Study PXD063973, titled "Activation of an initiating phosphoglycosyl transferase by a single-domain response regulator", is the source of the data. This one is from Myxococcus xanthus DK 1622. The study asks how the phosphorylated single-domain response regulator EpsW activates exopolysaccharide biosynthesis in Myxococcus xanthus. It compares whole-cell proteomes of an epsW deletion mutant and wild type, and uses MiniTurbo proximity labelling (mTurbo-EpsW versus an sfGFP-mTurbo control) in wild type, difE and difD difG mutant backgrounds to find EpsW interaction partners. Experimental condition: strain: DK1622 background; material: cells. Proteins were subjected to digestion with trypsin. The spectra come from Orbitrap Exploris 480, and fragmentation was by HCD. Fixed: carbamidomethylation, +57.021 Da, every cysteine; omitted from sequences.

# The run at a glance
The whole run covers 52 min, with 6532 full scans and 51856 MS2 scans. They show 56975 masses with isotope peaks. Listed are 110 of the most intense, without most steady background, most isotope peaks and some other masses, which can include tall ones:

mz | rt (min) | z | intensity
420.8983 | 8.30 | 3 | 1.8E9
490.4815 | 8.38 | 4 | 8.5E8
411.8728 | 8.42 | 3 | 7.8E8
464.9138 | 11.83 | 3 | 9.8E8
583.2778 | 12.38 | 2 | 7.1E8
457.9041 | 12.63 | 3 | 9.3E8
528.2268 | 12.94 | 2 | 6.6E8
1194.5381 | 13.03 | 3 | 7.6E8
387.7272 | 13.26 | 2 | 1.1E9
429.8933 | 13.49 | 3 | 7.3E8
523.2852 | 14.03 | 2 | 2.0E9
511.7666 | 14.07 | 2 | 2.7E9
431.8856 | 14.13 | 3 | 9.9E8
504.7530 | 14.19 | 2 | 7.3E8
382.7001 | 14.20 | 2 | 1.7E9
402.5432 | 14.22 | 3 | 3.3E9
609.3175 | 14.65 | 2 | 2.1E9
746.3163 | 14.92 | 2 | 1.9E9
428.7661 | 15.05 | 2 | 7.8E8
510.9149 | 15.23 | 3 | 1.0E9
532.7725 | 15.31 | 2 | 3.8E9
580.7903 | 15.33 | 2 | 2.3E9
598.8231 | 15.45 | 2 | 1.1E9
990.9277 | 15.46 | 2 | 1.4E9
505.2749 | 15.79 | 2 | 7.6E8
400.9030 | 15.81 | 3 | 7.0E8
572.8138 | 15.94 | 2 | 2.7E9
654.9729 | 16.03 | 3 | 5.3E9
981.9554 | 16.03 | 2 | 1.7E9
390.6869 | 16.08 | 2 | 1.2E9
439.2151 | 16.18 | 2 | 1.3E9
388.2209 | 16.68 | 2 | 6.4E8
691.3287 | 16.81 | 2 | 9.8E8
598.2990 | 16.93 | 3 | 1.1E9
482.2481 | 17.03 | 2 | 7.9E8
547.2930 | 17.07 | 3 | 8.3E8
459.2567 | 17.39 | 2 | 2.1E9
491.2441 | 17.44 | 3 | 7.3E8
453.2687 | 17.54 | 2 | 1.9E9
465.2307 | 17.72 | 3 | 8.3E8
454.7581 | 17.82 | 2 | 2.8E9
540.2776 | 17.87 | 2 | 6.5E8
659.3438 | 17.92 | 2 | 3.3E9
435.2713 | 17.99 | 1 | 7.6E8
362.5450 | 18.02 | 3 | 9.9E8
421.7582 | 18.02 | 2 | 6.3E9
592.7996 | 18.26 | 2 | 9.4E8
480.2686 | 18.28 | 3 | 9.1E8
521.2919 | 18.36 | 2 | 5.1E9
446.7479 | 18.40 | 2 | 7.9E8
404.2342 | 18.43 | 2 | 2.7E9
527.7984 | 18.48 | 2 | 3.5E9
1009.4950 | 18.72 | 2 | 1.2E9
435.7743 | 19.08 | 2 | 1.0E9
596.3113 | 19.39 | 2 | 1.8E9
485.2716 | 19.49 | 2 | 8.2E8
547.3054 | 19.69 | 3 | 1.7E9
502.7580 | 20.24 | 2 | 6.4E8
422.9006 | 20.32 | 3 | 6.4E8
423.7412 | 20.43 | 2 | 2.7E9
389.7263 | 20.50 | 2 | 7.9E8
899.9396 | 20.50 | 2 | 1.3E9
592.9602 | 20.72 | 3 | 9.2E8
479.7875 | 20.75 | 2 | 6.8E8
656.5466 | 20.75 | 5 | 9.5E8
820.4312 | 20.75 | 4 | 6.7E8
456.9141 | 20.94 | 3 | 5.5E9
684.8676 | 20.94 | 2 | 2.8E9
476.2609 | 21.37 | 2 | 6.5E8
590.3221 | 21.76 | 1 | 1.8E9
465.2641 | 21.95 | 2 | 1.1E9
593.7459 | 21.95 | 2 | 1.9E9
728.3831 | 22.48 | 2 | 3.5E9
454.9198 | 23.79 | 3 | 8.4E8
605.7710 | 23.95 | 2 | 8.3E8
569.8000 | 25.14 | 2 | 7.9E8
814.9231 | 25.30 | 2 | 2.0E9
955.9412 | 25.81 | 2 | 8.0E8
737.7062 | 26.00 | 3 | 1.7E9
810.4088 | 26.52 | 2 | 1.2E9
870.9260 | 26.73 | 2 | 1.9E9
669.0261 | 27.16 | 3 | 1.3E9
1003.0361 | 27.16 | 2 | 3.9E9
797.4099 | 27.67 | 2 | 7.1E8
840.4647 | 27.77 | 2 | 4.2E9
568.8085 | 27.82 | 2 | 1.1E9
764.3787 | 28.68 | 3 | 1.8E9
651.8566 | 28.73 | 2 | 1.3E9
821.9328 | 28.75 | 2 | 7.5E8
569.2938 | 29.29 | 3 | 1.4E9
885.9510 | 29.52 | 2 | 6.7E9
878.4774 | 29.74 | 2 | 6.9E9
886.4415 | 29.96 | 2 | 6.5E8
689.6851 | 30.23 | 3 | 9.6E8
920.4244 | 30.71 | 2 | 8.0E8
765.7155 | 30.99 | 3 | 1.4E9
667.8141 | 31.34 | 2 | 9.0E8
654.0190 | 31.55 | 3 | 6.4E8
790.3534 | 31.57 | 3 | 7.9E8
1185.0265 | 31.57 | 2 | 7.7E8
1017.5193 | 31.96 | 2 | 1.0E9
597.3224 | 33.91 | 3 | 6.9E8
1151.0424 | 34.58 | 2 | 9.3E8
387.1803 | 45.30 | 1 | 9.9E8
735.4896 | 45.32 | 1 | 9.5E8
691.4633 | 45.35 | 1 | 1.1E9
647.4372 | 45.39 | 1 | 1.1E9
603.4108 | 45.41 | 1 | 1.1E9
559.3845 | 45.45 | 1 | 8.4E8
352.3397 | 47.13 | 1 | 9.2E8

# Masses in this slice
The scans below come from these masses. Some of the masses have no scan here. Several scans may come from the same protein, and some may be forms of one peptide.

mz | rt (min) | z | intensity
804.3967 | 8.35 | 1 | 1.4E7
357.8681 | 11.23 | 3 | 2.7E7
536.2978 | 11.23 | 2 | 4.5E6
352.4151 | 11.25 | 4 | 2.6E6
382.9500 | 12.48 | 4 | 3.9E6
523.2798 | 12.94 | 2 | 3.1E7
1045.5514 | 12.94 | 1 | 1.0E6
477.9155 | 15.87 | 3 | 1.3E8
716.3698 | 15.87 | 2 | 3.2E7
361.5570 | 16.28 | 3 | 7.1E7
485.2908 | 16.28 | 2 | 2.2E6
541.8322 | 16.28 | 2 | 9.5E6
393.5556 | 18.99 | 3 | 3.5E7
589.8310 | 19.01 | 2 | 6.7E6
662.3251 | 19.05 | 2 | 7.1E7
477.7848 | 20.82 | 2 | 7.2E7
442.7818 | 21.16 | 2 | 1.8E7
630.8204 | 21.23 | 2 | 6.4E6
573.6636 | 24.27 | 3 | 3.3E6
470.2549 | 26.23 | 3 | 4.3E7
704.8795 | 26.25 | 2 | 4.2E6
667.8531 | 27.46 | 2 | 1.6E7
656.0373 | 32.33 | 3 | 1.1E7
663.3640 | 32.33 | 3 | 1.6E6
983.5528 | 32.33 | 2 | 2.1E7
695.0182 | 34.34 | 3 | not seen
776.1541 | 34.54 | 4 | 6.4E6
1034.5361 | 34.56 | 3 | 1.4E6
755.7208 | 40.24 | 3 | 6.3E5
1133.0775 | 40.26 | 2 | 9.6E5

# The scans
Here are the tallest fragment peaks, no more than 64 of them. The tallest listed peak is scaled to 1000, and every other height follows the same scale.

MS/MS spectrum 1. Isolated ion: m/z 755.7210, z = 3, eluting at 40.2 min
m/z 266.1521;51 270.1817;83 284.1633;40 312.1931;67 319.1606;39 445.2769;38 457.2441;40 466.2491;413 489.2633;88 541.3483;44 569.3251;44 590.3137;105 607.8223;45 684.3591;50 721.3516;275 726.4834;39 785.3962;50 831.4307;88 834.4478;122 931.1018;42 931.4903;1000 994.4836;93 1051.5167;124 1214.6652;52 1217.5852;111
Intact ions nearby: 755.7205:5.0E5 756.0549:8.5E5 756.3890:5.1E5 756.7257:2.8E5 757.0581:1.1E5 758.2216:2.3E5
Assignments: 270.1817 b3 | 319.1606 y3 | 457.2441 y9-H2O(2+) | 466.2491 y9(2+) | 489.2633 y5 | 569.3251 b6 | 590.3137 y6 | 607.8223 y12(2+) | 684.3591 b7 | 721.3516 y7 | 831.4307 b8 | 834.4478 y8 | 931.4903 y9 | 994.4836 b9 | 1051.5167 b10 | 1214.6652 y12 | 1217.5852 b12-H2O
Match: VGLLDADFYGPSVPLMTGLGDK, firm, 99%
Source protein: Iron-sulfur cluster carrier protein (MXAN_3803, Q1D5T8)

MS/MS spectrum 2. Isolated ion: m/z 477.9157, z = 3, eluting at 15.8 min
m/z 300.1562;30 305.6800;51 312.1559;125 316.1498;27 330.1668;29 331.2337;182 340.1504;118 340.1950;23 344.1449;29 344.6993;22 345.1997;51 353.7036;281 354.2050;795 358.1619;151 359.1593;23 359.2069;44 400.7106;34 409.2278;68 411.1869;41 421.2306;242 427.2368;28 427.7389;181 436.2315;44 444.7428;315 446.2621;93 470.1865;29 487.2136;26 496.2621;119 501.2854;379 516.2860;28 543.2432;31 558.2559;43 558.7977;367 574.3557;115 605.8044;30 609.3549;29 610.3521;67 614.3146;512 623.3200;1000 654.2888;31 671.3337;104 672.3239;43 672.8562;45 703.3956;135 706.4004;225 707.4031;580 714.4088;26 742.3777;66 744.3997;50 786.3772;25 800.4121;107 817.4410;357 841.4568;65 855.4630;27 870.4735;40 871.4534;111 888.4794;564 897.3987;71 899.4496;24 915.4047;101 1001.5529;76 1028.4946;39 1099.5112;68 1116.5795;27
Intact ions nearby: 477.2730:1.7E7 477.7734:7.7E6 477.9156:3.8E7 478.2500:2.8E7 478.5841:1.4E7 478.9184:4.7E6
Assignments: 300.1562 int DIA | 316.1498 b3 | 331.2337 y3 | 340.1504 int EDI-H2O | 344.1449 int VED | 358.1619 int EDI | 400.7106 y7-NH3(2+) | 409.2278 y7(2+) | 436.2315 y8-NH3(2+) | 444.7428 y8(2+) | 446.2621 y4 | 487.2136 int NEKD | 501.2854 y9(2+) | 558.7977 y10(2+) | 574.3557 y5 | 614.3146 y11-H2O(2+) | 623.3200 y11(2+) | 672.8562 y12(2+) | 703.3956 y6 | 800.4121 y7-NH3 | 817.4410 y7 | 870.4735 y8-H2O | 871.4534 y8-NH3 | 888.4794 y8 | 1001.5529 y9 | 1116.5795 y10
Match: SVEDIANEKDLAK, firm, 99%
Source protein: Transcription termination/antitermination protein NusA (nusA, Q1DAM8)

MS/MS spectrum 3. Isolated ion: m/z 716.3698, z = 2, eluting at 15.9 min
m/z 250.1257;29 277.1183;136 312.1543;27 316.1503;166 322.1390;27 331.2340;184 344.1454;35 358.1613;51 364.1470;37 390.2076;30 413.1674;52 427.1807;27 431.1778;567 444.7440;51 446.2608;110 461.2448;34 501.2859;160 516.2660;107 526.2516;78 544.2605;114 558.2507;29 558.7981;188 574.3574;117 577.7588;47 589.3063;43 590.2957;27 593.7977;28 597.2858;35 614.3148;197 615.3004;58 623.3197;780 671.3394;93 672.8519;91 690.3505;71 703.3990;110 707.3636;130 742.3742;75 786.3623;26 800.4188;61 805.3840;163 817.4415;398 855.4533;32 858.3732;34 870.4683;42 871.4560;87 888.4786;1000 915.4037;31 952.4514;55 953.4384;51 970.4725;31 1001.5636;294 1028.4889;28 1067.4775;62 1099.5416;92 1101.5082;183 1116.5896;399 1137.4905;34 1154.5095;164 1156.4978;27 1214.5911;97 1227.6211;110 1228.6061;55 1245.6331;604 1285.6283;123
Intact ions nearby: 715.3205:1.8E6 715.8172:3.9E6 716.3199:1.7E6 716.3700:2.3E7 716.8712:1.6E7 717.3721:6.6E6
Same neutral mass as scan 2, in a different charge state and at about the same time. The peaks in common include scan 2's y8, y8(2+), y9, y9(2+), y10, y10(2+), y11(2+) and y12(2+).
Assignments: 316.1503 b3 | 331.2340 y3 | 344.1454 int VED | 358.1613 int EDI | 413.1674 b4-H2O | 431.1778 b4 | 444.7440 y8(2+) | 446.2608 y4 | 501.2859 y9(2+) | 516.2660 a5 | 526.2516 b5-H2O | 544.2605 b5 | 558.7981 y10(2+) | 574.3574 y5 | 597.2858 b6-H2O | 614.3148 y11-H2O(2+) | 615.3004 b6 | 623.3197 y11(2+) | 672.8519 y12(2+) | 703.3990 y6 | 707.3636 precursor-H2O(2+) | 800.4188 y7-NH3 | 817.4415 y7 | 870.4683 y8-H2O | 871.4560 y8-NH3 | 888.4786 y8 | 1001.5636 y9 | 1101.5082 b10 | 1116.5896 y10 | 1214.5911 b11 | 1227.6211 y11-H2O | 1228.6061 y11-NH3 | 1245.6331 y11 | 1285.6283 b12
Match: SVEDIANEKDLAK, firm, 99%
Source protein: Transcription termination/antitermination protein NusA (nusA, Q1DAM8)

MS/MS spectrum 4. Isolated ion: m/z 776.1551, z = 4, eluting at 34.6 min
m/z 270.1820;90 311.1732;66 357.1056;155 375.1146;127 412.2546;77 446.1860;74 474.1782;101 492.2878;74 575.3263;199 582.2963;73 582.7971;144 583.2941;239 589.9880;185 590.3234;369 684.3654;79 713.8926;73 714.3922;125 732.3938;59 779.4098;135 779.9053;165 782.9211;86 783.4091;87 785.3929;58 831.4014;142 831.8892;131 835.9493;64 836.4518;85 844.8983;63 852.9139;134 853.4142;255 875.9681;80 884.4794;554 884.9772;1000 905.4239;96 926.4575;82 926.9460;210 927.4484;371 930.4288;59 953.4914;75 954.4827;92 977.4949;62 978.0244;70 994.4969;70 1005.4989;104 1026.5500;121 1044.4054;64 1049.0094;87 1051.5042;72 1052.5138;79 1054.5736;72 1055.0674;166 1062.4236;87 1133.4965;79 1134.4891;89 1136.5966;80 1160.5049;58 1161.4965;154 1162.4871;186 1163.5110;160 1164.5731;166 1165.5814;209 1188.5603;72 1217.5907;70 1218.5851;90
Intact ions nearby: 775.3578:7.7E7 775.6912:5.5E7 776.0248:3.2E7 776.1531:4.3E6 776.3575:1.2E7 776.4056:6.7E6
Compared with scan 1, this peptide measures about 836.45 Da heavier. Recurring here: scan 1's b3, b7, b9 and b10. Moved by the same mass, divided by the ion's charge: scan 1's y9(2+) to 884.4794 (y17(2+) here).
Assignments: 270.1820 b3 | 492.2878 y9(2+) | 589.9880 y17(3+) | 590.3234 y17(3+) M+1 | 684.3654 b7 | 713.8926 y14(2+) | 714.3922 y14(2+) M+1 | 779.4098 y15(2+) | 779.9053 y15(2+) M+1 | 835.9493 y16(2+) | 836.4518 y16(2+) M+1 | 875.9681 y17-NH3(2+) | 884.4794 y17(2+) | 884.9772 y17(2+) M+1 | 994.4969 b9 | 1051.5042 b10 | 1052.5138 b10 M+1 | 1054.5736 y21(2+) | 1055.0674 y21(2+) M+1 | 1217.5907 b12-H2O | 1218.5851 b12-H2O M+1
Match: VGLLDADFYGPSVPLMTGLGDKRPVSPDGK, good, 90%
Source protein: Iron-sulfur cluster carrier protein (MXAN_3803, Q1D5T8)

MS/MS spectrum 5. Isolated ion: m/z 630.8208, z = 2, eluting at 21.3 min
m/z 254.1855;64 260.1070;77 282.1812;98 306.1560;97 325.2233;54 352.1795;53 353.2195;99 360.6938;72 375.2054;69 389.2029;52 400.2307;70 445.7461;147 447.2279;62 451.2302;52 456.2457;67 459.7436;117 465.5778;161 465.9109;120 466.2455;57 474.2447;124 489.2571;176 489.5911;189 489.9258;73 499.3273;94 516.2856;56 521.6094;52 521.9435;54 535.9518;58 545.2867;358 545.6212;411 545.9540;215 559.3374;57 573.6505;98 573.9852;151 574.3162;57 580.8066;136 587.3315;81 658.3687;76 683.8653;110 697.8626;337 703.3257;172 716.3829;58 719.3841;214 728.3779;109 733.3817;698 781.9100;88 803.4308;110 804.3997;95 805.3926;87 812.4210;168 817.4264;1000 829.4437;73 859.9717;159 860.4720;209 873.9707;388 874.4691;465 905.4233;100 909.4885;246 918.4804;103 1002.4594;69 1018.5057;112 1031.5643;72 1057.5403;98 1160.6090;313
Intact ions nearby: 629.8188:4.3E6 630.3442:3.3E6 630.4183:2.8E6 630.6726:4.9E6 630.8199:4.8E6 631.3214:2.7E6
Assignments: 375.2054 y3 | 703.3257 y6 | 905.4233 y8 | 1018.5057 y9
Match: IELTTPACPMK, good, 90%
Source protein: Iron-sulfur cluster carrier protein (MXAN_3803, Q1D5T8)

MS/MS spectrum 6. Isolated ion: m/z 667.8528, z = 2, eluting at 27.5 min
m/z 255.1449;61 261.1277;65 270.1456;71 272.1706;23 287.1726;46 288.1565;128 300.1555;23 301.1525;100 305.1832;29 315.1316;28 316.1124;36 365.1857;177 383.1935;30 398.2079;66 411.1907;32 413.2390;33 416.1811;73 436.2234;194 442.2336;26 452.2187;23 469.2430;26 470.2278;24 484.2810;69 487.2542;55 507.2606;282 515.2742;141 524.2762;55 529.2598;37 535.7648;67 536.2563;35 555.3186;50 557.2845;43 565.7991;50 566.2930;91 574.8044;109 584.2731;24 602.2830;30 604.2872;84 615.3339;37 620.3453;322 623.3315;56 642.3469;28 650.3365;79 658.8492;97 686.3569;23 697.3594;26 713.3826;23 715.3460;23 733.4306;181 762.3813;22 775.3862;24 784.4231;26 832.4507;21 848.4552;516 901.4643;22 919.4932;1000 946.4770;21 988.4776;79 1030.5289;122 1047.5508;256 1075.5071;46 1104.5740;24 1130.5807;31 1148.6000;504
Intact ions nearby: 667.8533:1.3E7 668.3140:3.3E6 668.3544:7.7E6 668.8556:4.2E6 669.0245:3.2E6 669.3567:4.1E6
Assignments: 270.1456 b3-H2O | 288.1565 b3 | 300.1555 int ADI | 301.1525 int TQA | 315.1316 int QAD | 365.1857 y3 | 398.2079 b4-H2O | 413.2390 int ADIL | 416.1811 int TQAD | 436.2234 y4 | 469.2430 b5-H2O | 470.2278 b5-NH3 | 487.2542 b5 | 507.2606 y5 | 515.2742 y10-H2O(2+) | 524.2762 y10(2+) | 565.7991 y11-H2O(2+) | 566.2930 y11-NH3(2+) | 574.8044 y11(2+) | 584.2731 b6-H2O | 602.2830 b6 | 615.3339 y12-H2O(2+) | 620.3453 y6 | 658.8492 precursor-H2O(2+) | 697.3594 b7-H2O | 733.4306 y7 | 848.4552 y8 | 919.4932 y9 | 1030.5289 y10-NH3 | 1047.5508 y10 | 1130.5807 y11-H2O | 1148.6000 y11
Match: SVTQADILAAMSK, firm, 99%
Source protein: Iron-sulfur cluster carrier protein (MXAN_3803, Q1D5T8)

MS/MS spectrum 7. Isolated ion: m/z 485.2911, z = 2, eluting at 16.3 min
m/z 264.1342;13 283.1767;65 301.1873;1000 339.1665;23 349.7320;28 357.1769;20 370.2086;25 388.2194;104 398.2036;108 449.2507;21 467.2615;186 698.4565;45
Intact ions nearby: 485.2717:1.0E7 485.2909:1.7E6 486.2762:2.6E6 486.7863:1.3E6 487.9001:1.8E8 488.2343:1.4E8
Assignments: 349.7320 y7(2+) | 698.4565 y7
Match: GDVPGVGIKK, tentative, 55%
Source protein: Transcription termination/antitermination protein NusA (nusA, Q1DAM8), if the peptide is right

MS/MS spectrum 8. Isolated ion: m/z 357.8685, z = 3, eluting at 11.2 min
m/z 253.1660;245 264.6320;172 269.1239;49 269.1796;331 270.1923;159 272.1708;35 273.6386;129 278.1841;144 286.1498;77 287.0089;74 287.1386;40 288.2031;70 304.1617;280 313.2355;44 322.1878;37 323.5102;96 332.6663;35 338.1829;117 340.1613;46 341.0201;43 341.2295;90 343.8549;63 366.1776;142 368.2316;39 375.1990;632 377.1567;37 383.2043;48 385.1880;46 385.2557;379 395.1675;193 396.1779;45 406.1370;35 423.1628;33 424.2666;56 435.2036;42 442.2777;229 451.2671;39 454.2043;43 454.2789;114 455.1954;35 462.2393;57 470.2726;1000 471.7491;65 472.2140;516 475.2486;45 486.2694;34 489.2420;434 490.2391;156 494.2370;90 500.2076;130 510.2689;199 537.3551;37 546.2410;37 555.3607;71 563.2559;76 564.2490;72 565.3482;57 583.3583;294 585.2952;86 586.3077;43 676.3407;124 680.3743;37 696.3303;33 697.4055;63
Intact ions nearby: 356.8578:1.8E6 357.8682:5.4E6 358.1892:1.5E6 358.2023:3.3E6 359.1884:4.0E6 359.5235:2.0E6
Assignments: 253.1660 b2-NH3 | 270.1923 b2 | 286.1498 y2-H2O | 287.1386 y2-NH3 | 304.1617 y2 | 313.2355 a3 | 341.2295 b3 | 375.1990 y3 | 442.2777 a4 | 470.2726 b4 | 472.2140 y4-NH3 | 489.2420 y4 | 555.3607 a5 | 565.3482 b5-H2O | 583.3583 b5 | 585.2952 y5-NH3 | 680.3743 b6-NH3 | 697.4055 b6
Match: LRAELNAER, firm, 99%
Source protein: Transcription termination/antitermination protein NusA (nusA, Q1DAM8)

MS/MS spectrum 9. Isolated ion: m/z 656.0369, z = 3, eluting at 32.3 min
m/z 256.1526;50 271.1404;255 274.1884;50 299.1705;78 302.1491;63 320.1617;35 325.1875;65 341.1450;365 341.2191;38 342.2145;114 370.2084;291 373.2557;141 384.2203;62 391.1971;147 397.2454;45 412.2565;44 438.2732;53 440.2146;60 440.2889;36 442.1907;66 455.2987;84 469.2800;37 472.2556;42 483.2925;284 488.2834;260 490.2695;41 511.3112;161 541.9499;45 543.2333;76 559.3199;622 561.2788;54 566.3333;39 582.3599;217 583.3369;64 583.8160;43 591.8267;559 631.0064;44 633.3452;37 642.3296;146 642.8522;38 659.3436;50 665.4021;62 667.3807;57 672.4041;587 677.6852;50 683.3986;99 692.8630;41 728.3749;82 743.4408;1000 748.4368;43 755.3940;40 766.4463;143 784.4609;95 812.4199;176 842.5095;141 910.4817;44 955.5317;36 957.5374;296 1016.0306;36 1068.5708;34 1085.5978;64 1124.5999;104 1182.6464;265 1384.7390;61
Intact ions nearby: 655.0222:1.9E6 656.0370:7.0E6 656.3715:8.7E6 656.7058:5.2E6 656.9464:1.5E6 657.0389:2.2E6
Assignments: 271.1404 b4 | 274.1884 y2 | 299.1705 int AGAV | 341.1450 int PQD | 341.2191 int GAVL | 342.2145 a5 | 370.2084 b5 | 373.2557 y3 | 440.2146 int PQDV | 442.1907 int TPQD | 455.2987 a6 | 483.2925 b6 | 488.2834 y4 | 559.3199 y5 | 582.3599 b7 | 591.8267 y11(2+) | 633.3452 y12-H2O(2+) | 665.4021 b8-H2O | 672.4041 y6 | 743.4408 y7 | 766.4463 b9-H2O | 784.4609 b9 | 842.5095 y8 | 957.5374 y9 | 1068.5708 y10-NH3 | 1085.5978 y10 | 1124.5999 b12 | 1182.6464 y11 | 1384.7390 y13
Match: AAGAVLVTTPQDVALADVVR, firm, 99%
Source protein: Iron-sulfur cluster carrier protein (MXAN_3803, Q1D5T8)

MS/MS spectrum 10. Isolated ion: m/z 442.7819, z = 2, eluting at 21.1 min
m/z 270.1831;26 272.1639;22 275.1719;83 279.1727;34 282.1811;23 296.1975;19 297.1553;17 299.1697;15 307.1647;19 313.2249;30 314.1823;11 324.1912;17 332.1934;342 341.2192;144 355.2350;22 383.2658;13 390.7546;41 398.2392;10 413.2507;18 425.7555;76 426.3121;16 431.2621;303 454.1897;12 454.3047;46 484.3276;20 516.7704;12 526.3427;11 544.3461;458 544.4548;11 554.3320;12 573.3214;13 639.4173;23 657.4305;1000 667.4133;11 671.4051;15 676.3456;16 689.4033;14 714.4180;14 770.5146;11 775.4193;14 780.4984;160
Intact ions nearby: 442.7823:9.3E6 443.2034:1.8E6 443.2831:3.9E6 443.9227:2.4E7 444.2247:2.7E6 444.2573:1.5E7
Assignments: 270.1831 int LVG | 275.1719 y3 | 313.2249 a3 | 314.1823 y4-H2O | 324.1912 b3-NH3 | 332.1934 y4 | 341.2192 b3 | 383.2658 int ILVG | 431.2621 y5 | 454.3047 b4 | 544.3461 y6 | 657.4305 y7 | 770.5146 y8
Match: NIILVGAGK, firm, 99%
Source protein: Iron-sulfur cluster carrier protein (MXAN_3803, Q1D5T8)

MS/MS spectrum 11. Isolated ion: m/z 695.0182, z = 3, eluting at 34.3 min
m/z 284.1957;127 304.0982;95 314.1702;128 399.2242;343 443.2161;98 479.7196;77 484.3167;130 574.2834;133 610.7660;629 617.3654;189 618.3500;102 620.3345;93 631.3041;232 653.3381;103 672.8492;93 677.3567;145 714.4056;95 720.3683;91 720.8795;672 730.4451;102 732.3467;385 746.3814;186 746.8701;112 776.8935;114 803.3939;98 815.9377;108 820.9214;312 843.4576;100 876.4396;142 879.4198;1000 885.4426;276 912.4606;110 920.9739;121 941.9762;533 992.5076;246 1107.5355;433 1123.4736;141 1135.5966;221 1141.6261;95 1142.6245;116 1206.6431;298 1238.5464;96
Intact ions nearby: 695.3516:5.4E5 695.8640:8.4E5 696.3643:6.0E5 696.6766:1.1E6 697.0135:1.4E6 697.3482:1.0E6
Assignments: 314.1702 b3 | 443.2161 b4 | 617.3654 y5 | 720.8795 y12(2+) | 730.4451 y6 | 776.8935 y13-NH3(2+) | 820.9214 y14(2+) | 876.4396 y15-H2O(2+) | 885.4426 y15(2+) | 941.9762 y16(2+) | 1135.5966 y9 | 1206.6431 y10
Match: AELEAEPHAEEFLSLLER, good, 90%
Source protein: Putative cysteine ligase BshC (bshC, Q1CZ49)
Probable co-eluting peptide: GLLDIFTGGSGPEK [z=2] - 284.1957 b3 | 399.2242 b4 | 574.2834 y6 | 631.3041 y7 | 879.4198 y9 | 992.5076 y10 | 1107.5355 y11

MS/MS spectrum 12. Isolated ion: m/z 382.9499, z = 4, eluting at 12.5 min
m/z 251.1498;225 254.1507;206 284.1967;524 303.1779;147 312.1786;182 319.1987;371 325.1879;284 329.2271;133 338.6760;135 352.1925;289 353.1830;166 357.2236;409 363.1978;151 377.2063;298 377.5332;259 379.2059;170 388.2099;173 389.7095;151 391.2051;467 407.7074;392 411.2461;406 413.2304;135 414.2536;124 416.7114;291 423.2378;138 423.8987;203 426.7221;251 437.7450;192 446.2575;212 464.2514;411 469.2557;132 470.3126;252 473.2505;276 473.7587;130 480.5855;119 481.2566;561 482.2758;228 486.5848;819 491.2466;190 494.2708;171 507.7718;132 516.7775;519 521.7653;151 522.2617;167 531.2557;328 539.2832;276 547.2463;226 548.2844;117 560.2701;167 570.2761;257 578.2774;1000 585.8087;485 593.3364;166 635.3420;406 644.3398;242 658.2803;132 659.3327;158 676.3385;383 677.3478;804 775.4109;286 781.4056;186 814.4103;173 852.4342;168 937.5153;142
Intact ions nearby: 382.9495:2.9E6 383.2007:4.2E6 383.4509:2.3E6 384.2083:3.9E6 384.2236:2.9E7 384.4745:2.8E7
Assignments: 319.1987 y3 | 407.7074 y8(2+) | 423.8987 y12(3+) | 426.7221 b8(2+) | 464.2514 y9(2+) | 469.2557 b5-H2O | 486.5848 y14(3+) | 491.2466 y5 | 494.2708 int KDIH | 521.7653 y10(2+) | 539.2832 b11-H2O(2+) | 548.2844 b11(2+) | 560.2701 y6-H2O | 578.2774 y6 | 585.8087 y11(2+) | 635.3420 y12(2+) | 659.3327 y7-H2O | 677.3478 y7 | 814.4103 y8 | 852.4342 b8
Match: AGMVKDIHVSGDTAK, firm, 99%
Source protein: Iron-sulfur cluster carrier protein (MXAN_3803, Q1D5T8)

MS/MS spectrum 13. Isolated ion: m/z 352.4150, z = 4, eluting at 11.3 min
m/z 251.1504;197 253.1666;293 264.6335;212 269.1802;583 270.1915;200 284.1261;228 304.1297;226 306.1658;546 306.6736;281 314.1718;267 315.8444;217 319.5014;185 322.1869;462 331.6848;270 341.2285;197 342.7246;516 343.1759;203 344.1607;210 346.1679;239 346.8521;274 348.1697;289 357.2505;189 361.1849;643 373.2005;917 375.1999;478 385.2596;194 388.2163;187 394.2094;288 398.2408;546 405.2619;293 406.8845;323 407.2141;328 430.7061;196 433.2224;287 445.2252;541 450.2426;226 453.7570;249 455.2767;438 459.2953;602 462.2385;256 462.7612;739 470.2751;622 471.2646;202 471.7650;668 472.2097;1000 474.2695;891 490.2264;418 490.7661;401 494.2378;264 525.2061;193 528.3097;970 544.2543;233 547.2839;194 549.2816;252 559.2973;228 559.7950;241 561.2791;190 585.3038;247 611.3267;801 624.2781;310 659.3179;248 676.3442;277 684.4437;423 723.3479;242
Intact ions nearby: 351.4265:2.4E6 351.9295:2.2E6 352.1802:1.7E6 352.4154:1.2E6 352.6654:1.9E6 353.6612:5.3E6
Assignments: no ion series assigned
Match: no confident match

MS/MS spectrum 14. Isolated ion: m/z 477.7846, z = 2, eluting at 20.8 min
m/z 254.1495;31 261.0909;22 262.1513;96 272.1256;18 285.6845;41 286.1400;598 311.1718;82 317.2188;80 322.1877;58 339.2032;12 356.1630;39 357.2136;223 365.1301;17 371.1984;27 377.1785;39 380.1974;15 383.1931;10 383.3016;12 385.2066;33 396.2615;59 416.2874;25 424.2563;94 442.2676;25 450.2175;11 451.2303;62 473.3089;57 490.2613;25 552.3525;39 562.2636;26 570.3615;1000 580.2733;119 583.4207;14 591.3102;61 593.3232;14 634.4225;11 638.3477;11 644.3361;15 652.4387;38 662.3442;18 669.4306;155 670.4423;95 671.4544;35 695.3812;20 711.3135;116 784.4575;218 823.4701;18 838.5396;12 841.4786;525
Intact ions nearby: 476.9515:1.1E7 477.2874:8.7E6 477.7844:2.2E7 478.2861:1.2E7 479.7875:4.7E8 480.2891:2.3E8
Assignments: 254.1495 int VPG | 272.1256 int GDV | 285.6845 y6(2+) | 286.1400 b3 | 311.1718 int PGVG | 317.2188 y3 | 357.2136 a4 | 385.2066 b4 | 416.2874 y4 | 424.2563 int PGVGI | 473.3089 y5 | 570.3615 y6 | 638.3477 b7 | 669.4306 y7 | 784.4575 y8 | 823.4701 y9-H2O | 841.4786 y9
Match: LGDVPGVGIK, firm, 99%
Source protein: Transcription termination/antitermination protein NusA (nusA, Q1DAM8)

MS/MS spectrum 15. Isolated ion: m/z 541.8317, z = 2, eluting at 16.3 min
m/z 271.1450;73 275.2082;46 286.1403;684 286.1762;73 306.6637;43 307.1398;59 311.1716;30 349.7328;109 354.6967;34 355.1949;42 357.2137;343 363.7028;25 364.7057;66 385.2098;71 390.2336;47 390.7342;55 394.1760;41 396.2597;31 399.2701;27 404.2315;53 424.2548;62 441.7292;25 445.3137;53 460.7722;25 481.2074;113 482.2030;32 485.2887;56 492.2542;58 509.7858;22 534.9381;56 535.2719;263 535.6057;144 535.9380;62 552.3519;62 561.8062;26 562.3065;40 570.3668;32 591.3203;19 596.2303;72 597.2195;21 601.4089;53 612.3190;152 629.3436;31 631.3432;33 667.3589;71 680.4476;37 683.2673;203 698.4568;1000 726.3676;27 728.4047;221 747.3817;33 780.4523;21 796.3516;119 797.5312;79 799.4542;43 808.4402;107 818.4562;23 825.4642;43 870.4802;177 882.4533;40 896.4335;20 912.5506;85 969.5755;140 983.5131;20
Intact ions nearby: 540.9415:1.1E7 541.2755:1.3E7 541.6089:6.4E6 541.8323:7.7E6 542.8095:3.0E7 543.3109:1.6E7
Relative to scan 14, this peptide measures about 128.09 Da heavier. Shared peaks include scan 14's b3 and b4. Shifted by that mass, divided by the ion's charge: that scan's y3 to 445.3137 (y4 here), y5 to 601.4089 (y6 here), y6 to 698.4568 (y7 here), y6(2+) to 349.7328 (y7(2+) here), y7 to 797.5312 (y8 here).
Assignments: 275.2082 y2 | 286.1403 b3 | 311.1716 int PGVG | 349.7328 y7(2+) | 385.2098 b4 | 399.2701 y8(2+) | 424.2548 int PGVGI | 445.3137 y4 | 485.2887 y10(2+) | 552.3519 int PGVGIK | 601.4089 y6 | 698.4568 y7 | 797.5312 y8 | 912.5506 y9 | 969.5755 y10
Match: LGDVPGVGIKK, firm, 99%
Source protein: Transcription termination/antitermination protein NusA (nusA, Q1DAM8)
Probable co-eluting peptide: TIAAPGSQLAR [z=2] - 286.1762 b3 | 357.2137 b4 | 728.4047 y7 | 870.4802 y9

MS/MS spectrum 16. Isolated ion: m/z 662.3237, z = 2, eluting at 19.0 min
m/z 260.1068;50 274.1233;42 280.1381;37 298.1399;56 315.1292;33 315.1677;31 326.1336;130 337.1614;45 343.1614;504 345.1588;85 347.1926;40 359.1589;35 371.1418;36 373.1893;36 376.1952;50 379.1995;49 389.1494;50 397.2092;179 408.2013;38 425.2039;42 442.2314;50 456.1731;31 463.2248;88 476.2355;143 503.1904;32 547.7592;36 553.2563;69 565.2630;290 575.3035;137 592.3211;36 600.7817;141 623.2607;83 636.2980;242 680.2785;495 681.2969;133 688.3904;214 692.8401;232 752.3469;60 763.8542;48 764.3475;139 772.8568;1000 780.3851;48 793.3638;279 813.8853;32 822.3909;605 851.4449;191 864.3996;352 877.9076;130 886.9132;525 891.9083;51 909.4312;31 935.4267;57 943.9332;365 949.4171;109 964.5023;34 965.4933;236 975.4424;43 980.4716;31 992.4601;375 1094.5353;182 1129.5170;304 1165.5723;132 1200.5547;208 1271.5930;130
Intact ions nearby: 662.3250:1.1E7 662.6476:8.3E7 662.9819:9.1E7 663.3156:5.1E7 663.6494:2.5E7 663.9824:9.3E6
Assignments: 347.1926 y3 | 359.1589 b4 | 456.1731 b5-NH3 | 476.2355 y4 | 575.3035 y5 | 688.3904 y6 | 851.4449 y7 | 965.4933 y8 | 1094.5353 y9 | 1165.5723 y10
Match: SAAENYLVEEAK, good, 90%
Source protein: Transcription termination/antitermination protein NusA (nusA, Q1DAM8)
Probable co-eluting peptide: VNEVCLAAHQALGCSGGSR [z=3] - 343.1614 b3 | 376.1952 y4 | 442.2314 b4 | 463.2248 y5 | 623.2607 y6 | 680.2785 y7 | 793.3638 y8 | 864.3996 y9 | 992.4601 y10 | 1129.5170 y11 | 1200.5547 y12 | 1271.5930 y13

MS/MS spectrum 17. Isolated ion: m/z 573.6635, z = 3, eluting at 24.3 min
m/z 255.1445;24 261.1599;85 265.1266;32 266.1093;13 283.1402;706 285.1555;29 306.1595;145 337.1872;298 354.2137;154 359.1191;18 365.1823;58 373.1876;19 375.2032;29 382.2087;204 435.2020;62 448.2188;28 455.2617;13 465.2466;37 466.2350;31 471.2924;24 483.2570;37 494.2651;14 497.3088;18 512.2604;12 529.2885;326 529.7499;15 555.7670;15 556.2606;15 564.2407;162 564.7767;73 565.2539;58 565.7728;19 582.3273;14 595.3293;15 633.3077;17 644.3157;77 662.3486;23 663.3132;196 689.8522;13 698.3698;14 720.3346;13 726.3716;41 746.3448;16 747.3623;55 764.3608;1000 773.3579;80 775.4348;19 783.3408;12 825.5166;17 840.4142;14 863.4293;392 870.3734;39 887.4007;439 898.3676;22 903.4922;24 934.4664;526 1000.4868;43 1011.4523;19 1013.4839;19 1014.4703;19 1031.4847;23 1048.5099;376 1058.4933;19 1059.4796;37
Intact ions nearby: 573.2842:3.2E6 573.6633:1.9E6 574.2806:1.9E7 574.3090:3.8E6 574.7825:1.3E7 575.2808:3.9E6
Assignments: 471.2924 y4 | 497.3088 y10(2+) | 595.3293 b7 | 726.3716 b8 | 825.5166 y8 | 934.4664 b11-NH3
Match: VRPAGGGMPAGALLPQVK, tentative, 60%
Source protein: Iron-sulfur cluster carrier protein (MXAN_3803, Q1D5T8), if the peptide is right
Probable co-eluting peptide: FLNEDPWAR [z=2] - 261.1599 b2 | 375.2032 b3 | 529.2885 y4 | 644.3157 y5 | 773.3579 y6 | 887.4007 y7 | 1000.4868 y8

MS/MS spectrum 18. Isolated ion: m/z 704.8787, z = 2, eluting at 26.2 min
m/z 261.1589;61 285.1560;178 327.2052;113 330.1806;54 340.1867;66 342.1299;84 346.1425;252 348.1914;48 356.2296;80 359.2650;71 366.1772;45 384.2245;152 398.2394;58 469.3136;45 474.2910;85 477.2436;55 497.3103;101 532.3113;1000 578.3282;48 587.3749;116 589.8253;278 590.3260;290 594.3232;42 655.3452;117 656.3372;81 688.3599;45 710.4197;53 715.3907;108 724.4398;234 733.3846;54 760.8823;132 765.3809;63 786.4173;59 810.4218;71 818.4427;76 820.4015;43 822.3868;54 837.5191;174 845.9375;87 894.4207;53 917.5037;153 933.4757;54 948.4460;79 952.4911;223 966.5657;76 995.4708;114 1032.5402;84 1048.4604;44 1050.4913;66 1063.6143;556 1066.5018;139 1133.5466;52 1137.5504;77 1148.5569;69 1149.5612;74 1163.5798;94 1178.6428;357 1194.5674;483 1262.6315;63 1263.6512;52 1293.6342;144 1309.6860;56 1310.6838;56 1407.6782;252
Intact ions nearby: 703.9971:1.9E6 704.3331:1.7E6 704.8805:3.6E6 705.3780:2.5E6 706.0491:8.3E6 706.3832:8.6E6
Assignments: 340.1867 int PEL | 342.1299 int DPE | 346.1425 b3 | 359.2650 y3 | 366.1772 int HID | 474.2910 y4 | 477.2436 int PELH | 532.3113 y9(2+) | 587.3749 y5 | 589.8253 y10(2+) | 590.3260 int PELHI | 655.3452 y11(2+) | 724.4398 y6 | 822.3868 b7 | 837.5191 y7 | 966.5657 y8 | 1050.4913 b9 | 1063.6143 y9 | 1163.5798 b10 | 1178.6428 y10 | 1262.6315 b11 | 1309.6860 y11 | 1310.6838 y11 M+1
Match: VMDPELHIDLVK, firm, 99%
Source protein: Iron-sulfur cluster carrier protein (MXAN_3803, Q1D5T8)

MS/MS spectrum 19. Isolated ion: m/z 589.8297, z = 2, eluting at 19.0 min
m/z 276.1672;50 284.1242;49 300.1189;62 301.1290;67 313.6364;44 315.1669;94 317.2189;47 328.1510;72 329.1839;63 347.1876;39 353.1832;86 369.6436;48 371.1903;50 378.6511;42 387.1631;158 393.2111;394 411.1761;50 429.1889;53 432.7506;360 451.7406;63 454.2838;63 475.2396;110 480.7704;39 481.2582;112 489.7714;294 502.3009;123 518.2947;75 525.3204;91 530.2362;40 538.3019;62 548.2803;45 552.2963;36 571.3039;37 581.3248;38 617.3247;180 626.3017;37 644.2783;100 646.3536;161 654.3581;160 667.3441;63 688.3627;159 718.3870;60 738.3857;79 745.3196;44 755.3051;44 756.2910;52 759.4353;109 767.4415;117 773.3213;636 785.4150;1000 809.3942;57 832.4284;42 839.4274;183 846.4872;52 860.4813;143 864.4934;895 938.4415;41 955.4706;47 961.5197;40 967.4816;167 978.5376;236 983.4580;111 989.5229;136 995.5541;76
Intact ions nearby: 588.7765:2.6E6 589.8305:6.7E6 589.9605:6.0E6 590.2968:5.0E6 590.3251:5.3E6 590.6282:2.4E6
Assignments: 315.1669 b3 | 317.2189 y3 | 432.7506 y8(2+) | 480.7704 y9-H2O(2+) | 481.2582 y9-NH3(2+) | 489.7714 y9(2+) | 525.3204 y5 | 548.2803 int PLEAH | 767.4415 y7 | 846.4872 y8-H2O | 864.4934 y8 | 961.5197 y9-NH3 | 978.5376 y9
Match: SLNPLEAHGLK, firm, 99%
Source protein: Iron-sulfur cluster carrier protein (MXAN_3803, Q1D5T8)
Probable co-eluting peptide: HYQTNEPIPADVVER [z=3] - 301.1290 b2 | 429.1889 b3 | 502.3009 y4 | 530.2362 b4 | 617.3247 y5 | 644.2783 b5 | 688.3627 y6 | 773.3213 b6 | 785.4150 y7 | 983.4580 b8 | 995.5541 y9

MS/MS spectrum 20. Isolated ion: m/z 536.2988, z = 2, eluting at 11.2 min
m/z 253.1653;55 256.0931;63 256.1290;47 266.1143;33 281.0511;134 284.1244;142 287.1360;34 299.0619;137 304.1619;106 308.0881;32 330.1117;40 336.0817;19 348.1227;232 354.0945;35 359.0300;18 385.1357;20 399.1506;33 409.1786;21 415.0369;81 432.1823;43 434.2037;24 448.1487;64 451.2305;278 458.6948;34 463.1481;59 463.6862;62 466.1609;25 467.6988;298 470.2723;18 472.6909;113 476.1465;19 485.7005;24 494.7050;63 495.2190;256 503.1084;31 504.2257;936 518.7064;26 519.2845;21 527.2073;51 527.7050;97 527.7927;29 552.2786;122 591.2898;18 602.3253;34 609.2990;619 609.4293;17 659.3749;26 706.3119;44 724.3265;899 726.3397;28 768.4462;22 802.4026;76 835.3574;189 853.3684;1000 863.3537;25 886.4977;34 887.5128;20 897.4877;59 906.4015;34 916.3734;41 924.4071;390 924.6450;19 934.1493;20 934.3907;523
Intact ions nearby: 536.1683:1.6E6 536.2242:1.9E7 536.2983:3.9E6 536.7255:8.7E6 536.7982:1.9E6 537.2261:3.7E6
Assignments: 253.1653 b2-NH3 | 287.1360 y2-NH3 | 304.1619 y2 | 470.2723 b4 | 527.7927 precursor-NH3(2+) | 602.3253 y5 | 768.4462 b7 | 802.4026 y7 | 897.4877 b8
Match: LRAELNAER, good, 90%
Source protein: Transcription termination/antitermination protein NusA (nusA, Q1DAM8)
Probable co-eluting peptide: M[+15.9949]AEDGTFER [z=2] - 348.1227 b3 | 451.2305 y3 | 463.1481 b4 | 552.2786 y4 | 609.2990 y5 | 724.3265 y6 | 853.3684 y7 | 924.4071 y8

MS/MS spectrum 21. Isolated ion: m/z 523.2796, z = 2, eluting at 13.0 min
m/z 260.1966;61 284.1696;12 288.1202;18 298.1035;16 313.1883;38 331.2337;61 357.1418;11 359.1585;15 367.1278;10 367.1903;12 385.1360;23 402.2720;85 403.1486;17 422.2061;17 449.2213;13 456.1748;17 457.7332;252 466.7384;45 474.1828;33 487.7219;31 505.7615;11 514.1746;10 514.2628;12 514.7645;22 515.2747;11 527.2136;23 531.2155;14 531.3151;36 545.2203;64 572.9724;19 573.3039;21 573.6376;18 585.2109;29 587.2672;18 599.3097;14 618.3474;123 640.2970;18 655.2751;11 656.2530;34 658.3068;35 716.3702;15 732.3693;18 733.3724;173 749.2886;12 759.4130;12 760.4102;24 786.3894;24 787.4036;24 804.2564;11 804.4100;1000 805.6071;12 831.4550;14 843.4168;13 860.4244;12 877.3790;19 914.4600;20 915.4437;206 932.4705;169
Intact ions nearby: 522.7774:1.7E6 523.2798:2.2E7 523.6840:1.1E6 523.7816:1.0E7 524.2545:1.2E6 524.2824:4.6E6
Assignments: 260.1966 y2 | 288.1202 int SEA | 313.1883 b3 | 331.2337 y3 | 359.1585 int SEAA | 367.1903 y7(2+) | 402.2720 y4 | 403.1486 int ADSE | 457.7332 y9-H2O(2+) | 466.7384 y9(2+) | 514.7645 precursor-NH3(2+) | 531.3151 y5 | 618.3474 y6 | 733.3724 y7 | 804.4100 y8 | 914.4600 y9-H2O | 915.4437 y9-NH3 | 932.4705 y9
Match: IQADSEAALK, firm, 99%
Source protein: Iron-sulfur cluster carrier protein (MXAN_3803, Q1D5T8)

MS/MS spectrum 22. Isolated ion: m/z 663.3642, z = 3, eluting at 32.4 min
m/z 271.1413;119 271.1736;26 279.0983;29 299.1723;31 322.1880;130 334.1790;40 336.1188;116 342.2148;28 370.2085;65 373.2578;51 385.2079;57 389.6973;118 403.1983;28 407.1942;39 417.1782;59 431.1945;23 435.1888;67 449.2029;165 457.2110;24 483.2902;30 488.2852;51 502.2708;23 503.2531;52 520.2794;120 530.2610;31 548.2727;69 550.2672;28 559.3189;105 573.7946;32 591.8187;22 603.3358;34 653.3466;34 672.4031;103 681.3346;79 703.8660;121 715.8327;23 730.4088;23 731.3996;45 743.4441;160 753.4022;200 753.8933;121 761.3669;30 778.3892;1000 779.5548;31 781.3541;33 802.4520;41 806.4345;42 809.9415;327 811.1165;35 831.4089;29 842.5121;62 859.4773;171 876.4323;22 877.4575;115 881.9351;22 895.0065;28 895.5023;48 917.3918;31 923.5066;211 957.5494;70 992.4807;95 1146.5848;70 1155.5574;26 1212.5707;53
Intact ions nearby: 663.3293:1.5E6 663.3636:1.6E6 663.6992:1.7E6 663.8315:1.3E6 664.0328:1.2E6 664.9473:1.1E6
Assignments: no ion series assigned
Match: no confident match

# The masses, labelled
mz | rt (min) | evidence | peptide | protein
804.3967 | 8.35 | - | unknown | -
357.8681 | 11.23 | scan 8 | LRAELNAER | nusA
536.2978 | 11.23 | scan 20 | LRAELNAER | nusA
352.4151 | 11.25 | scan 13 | unknown | -
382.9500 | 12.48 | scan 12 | AGMVKDIHVSGDTAK | Iron-sulfur cluster carrier protein (Q1D5T8)
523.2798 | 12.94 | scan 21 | IQADSEAALK | Iron-sulfur cluster carrier protein (Q1D5T8)
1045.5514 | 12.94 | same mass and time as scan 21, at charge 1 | IQADSEAALK | Iron-sulfur cluster carrier protein (Q1D5T8)
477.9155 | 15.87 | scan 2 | SVEDIANEKDLAK | nusA
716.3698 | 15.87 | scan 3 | SVEDIANEKDLAK | nusA
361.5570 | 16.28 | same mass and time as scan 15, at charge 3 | LGDVPGVGIKK | nusA
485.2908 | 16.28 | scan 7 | GDVPGVGIKK (uncertain) | nusA, if the peptide is right
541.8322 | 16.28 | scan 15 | LGDVPGVGIKK | nusA
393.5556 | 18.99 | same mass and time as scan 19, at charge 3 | SLNPLEAHGLK | Iron-sulfur cluster carrier protein (Q1D5T8)
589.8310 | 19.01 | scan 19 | SLNPLEAHGLK | Iron-sulfur cluster carrier protein (Q1D5T8)
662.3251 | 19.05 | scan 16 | SAAENYLVEEAK | nusA
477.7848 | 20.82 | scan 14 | LGDVPGVGIK | nusA
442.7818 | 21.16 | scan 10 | NIILVGAGK | Iron-sulfur cluster carrier protein (Q1D5T8)
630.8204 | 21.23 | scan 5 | IELTTPACPMK | Iron-sulfur cluster carrier protein (Q1D5T8)
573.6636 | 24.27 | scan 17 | VRPAGGGMPAGALLPQVK (uncertain) | Iron-sulfur cluster carrier protein (Q1D5T8), if the peptide is right
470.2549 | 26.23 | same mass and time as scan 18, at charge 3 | VMDPELHIDLVK | Iron-sulfur cluster carrier protein (Q1D5T8)
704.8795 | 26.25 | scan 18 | VMDPELHIDLVK | Iron-sulfur cluster carrier protein (Q1D5T8)
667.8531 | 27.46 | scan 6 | SVTQADILAAMSK | Iron-sulfur cluster carrier protein (Q1D5T8)
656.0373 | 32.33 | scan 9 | AAGAVLVTTPQDVALADVVR | Iron-sulfur cluster carrier protein (Q1D5T8)
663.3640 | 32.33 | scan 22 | unknown | -
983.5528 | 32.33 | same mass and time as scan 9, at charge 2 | AAGAVLVTTPQDVALADVVR | Iron-sulfur cluster carrier protein (Q1D5T8)
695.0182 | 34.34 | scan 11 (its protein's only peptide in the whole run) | AELEAEPHAEEFLSLLER | bshC (rests on one peptide)
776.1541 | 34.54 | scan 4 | VGLLDADFYGPSVPLMTGLGDKRPVSPDGK | Iron-sulfur cluster carrier protein (Q1D5T8)
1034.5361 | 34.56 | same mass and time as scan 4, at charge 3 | VGLLDADFYGPSVPLMTGLGDKRPVSPDGK | Iron-sulfur cluster carrier protein (Q1D5T8)
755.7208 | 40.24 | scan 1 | VGLLDADFYGPSVPLMTGLGDK | Iron-sulfur cluster carrier protein (Q1D5T8)
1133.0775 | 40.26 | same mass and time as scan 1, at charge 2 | VGLLDADFYGPSVPLMTGLGDK | Iron-sulfur cluster carrier protein (Q1D5T8)

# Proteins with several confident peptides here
- Scans 1, 4, 5, 6, 9, 10, 12, 18, 19 and 21: 10 peptides of Iron-sulfur cluster carrier protein (MXAN_3803, Q1D5T8). These scans cover residues 2-41, 44-54, 57-66, 100-108, 131-171 and 232-251 of its 361 residues. Scan 17 may belong here too.
- Scans 2, 3, 8, 14, 15, 16 and 20: 5 peptides of Transcription termination/antitermination protein NusA (nusA, Q1DAM8). These scans cover residues 500-523 and 529-549 of its 566 residues. Scan 7 may belong here too.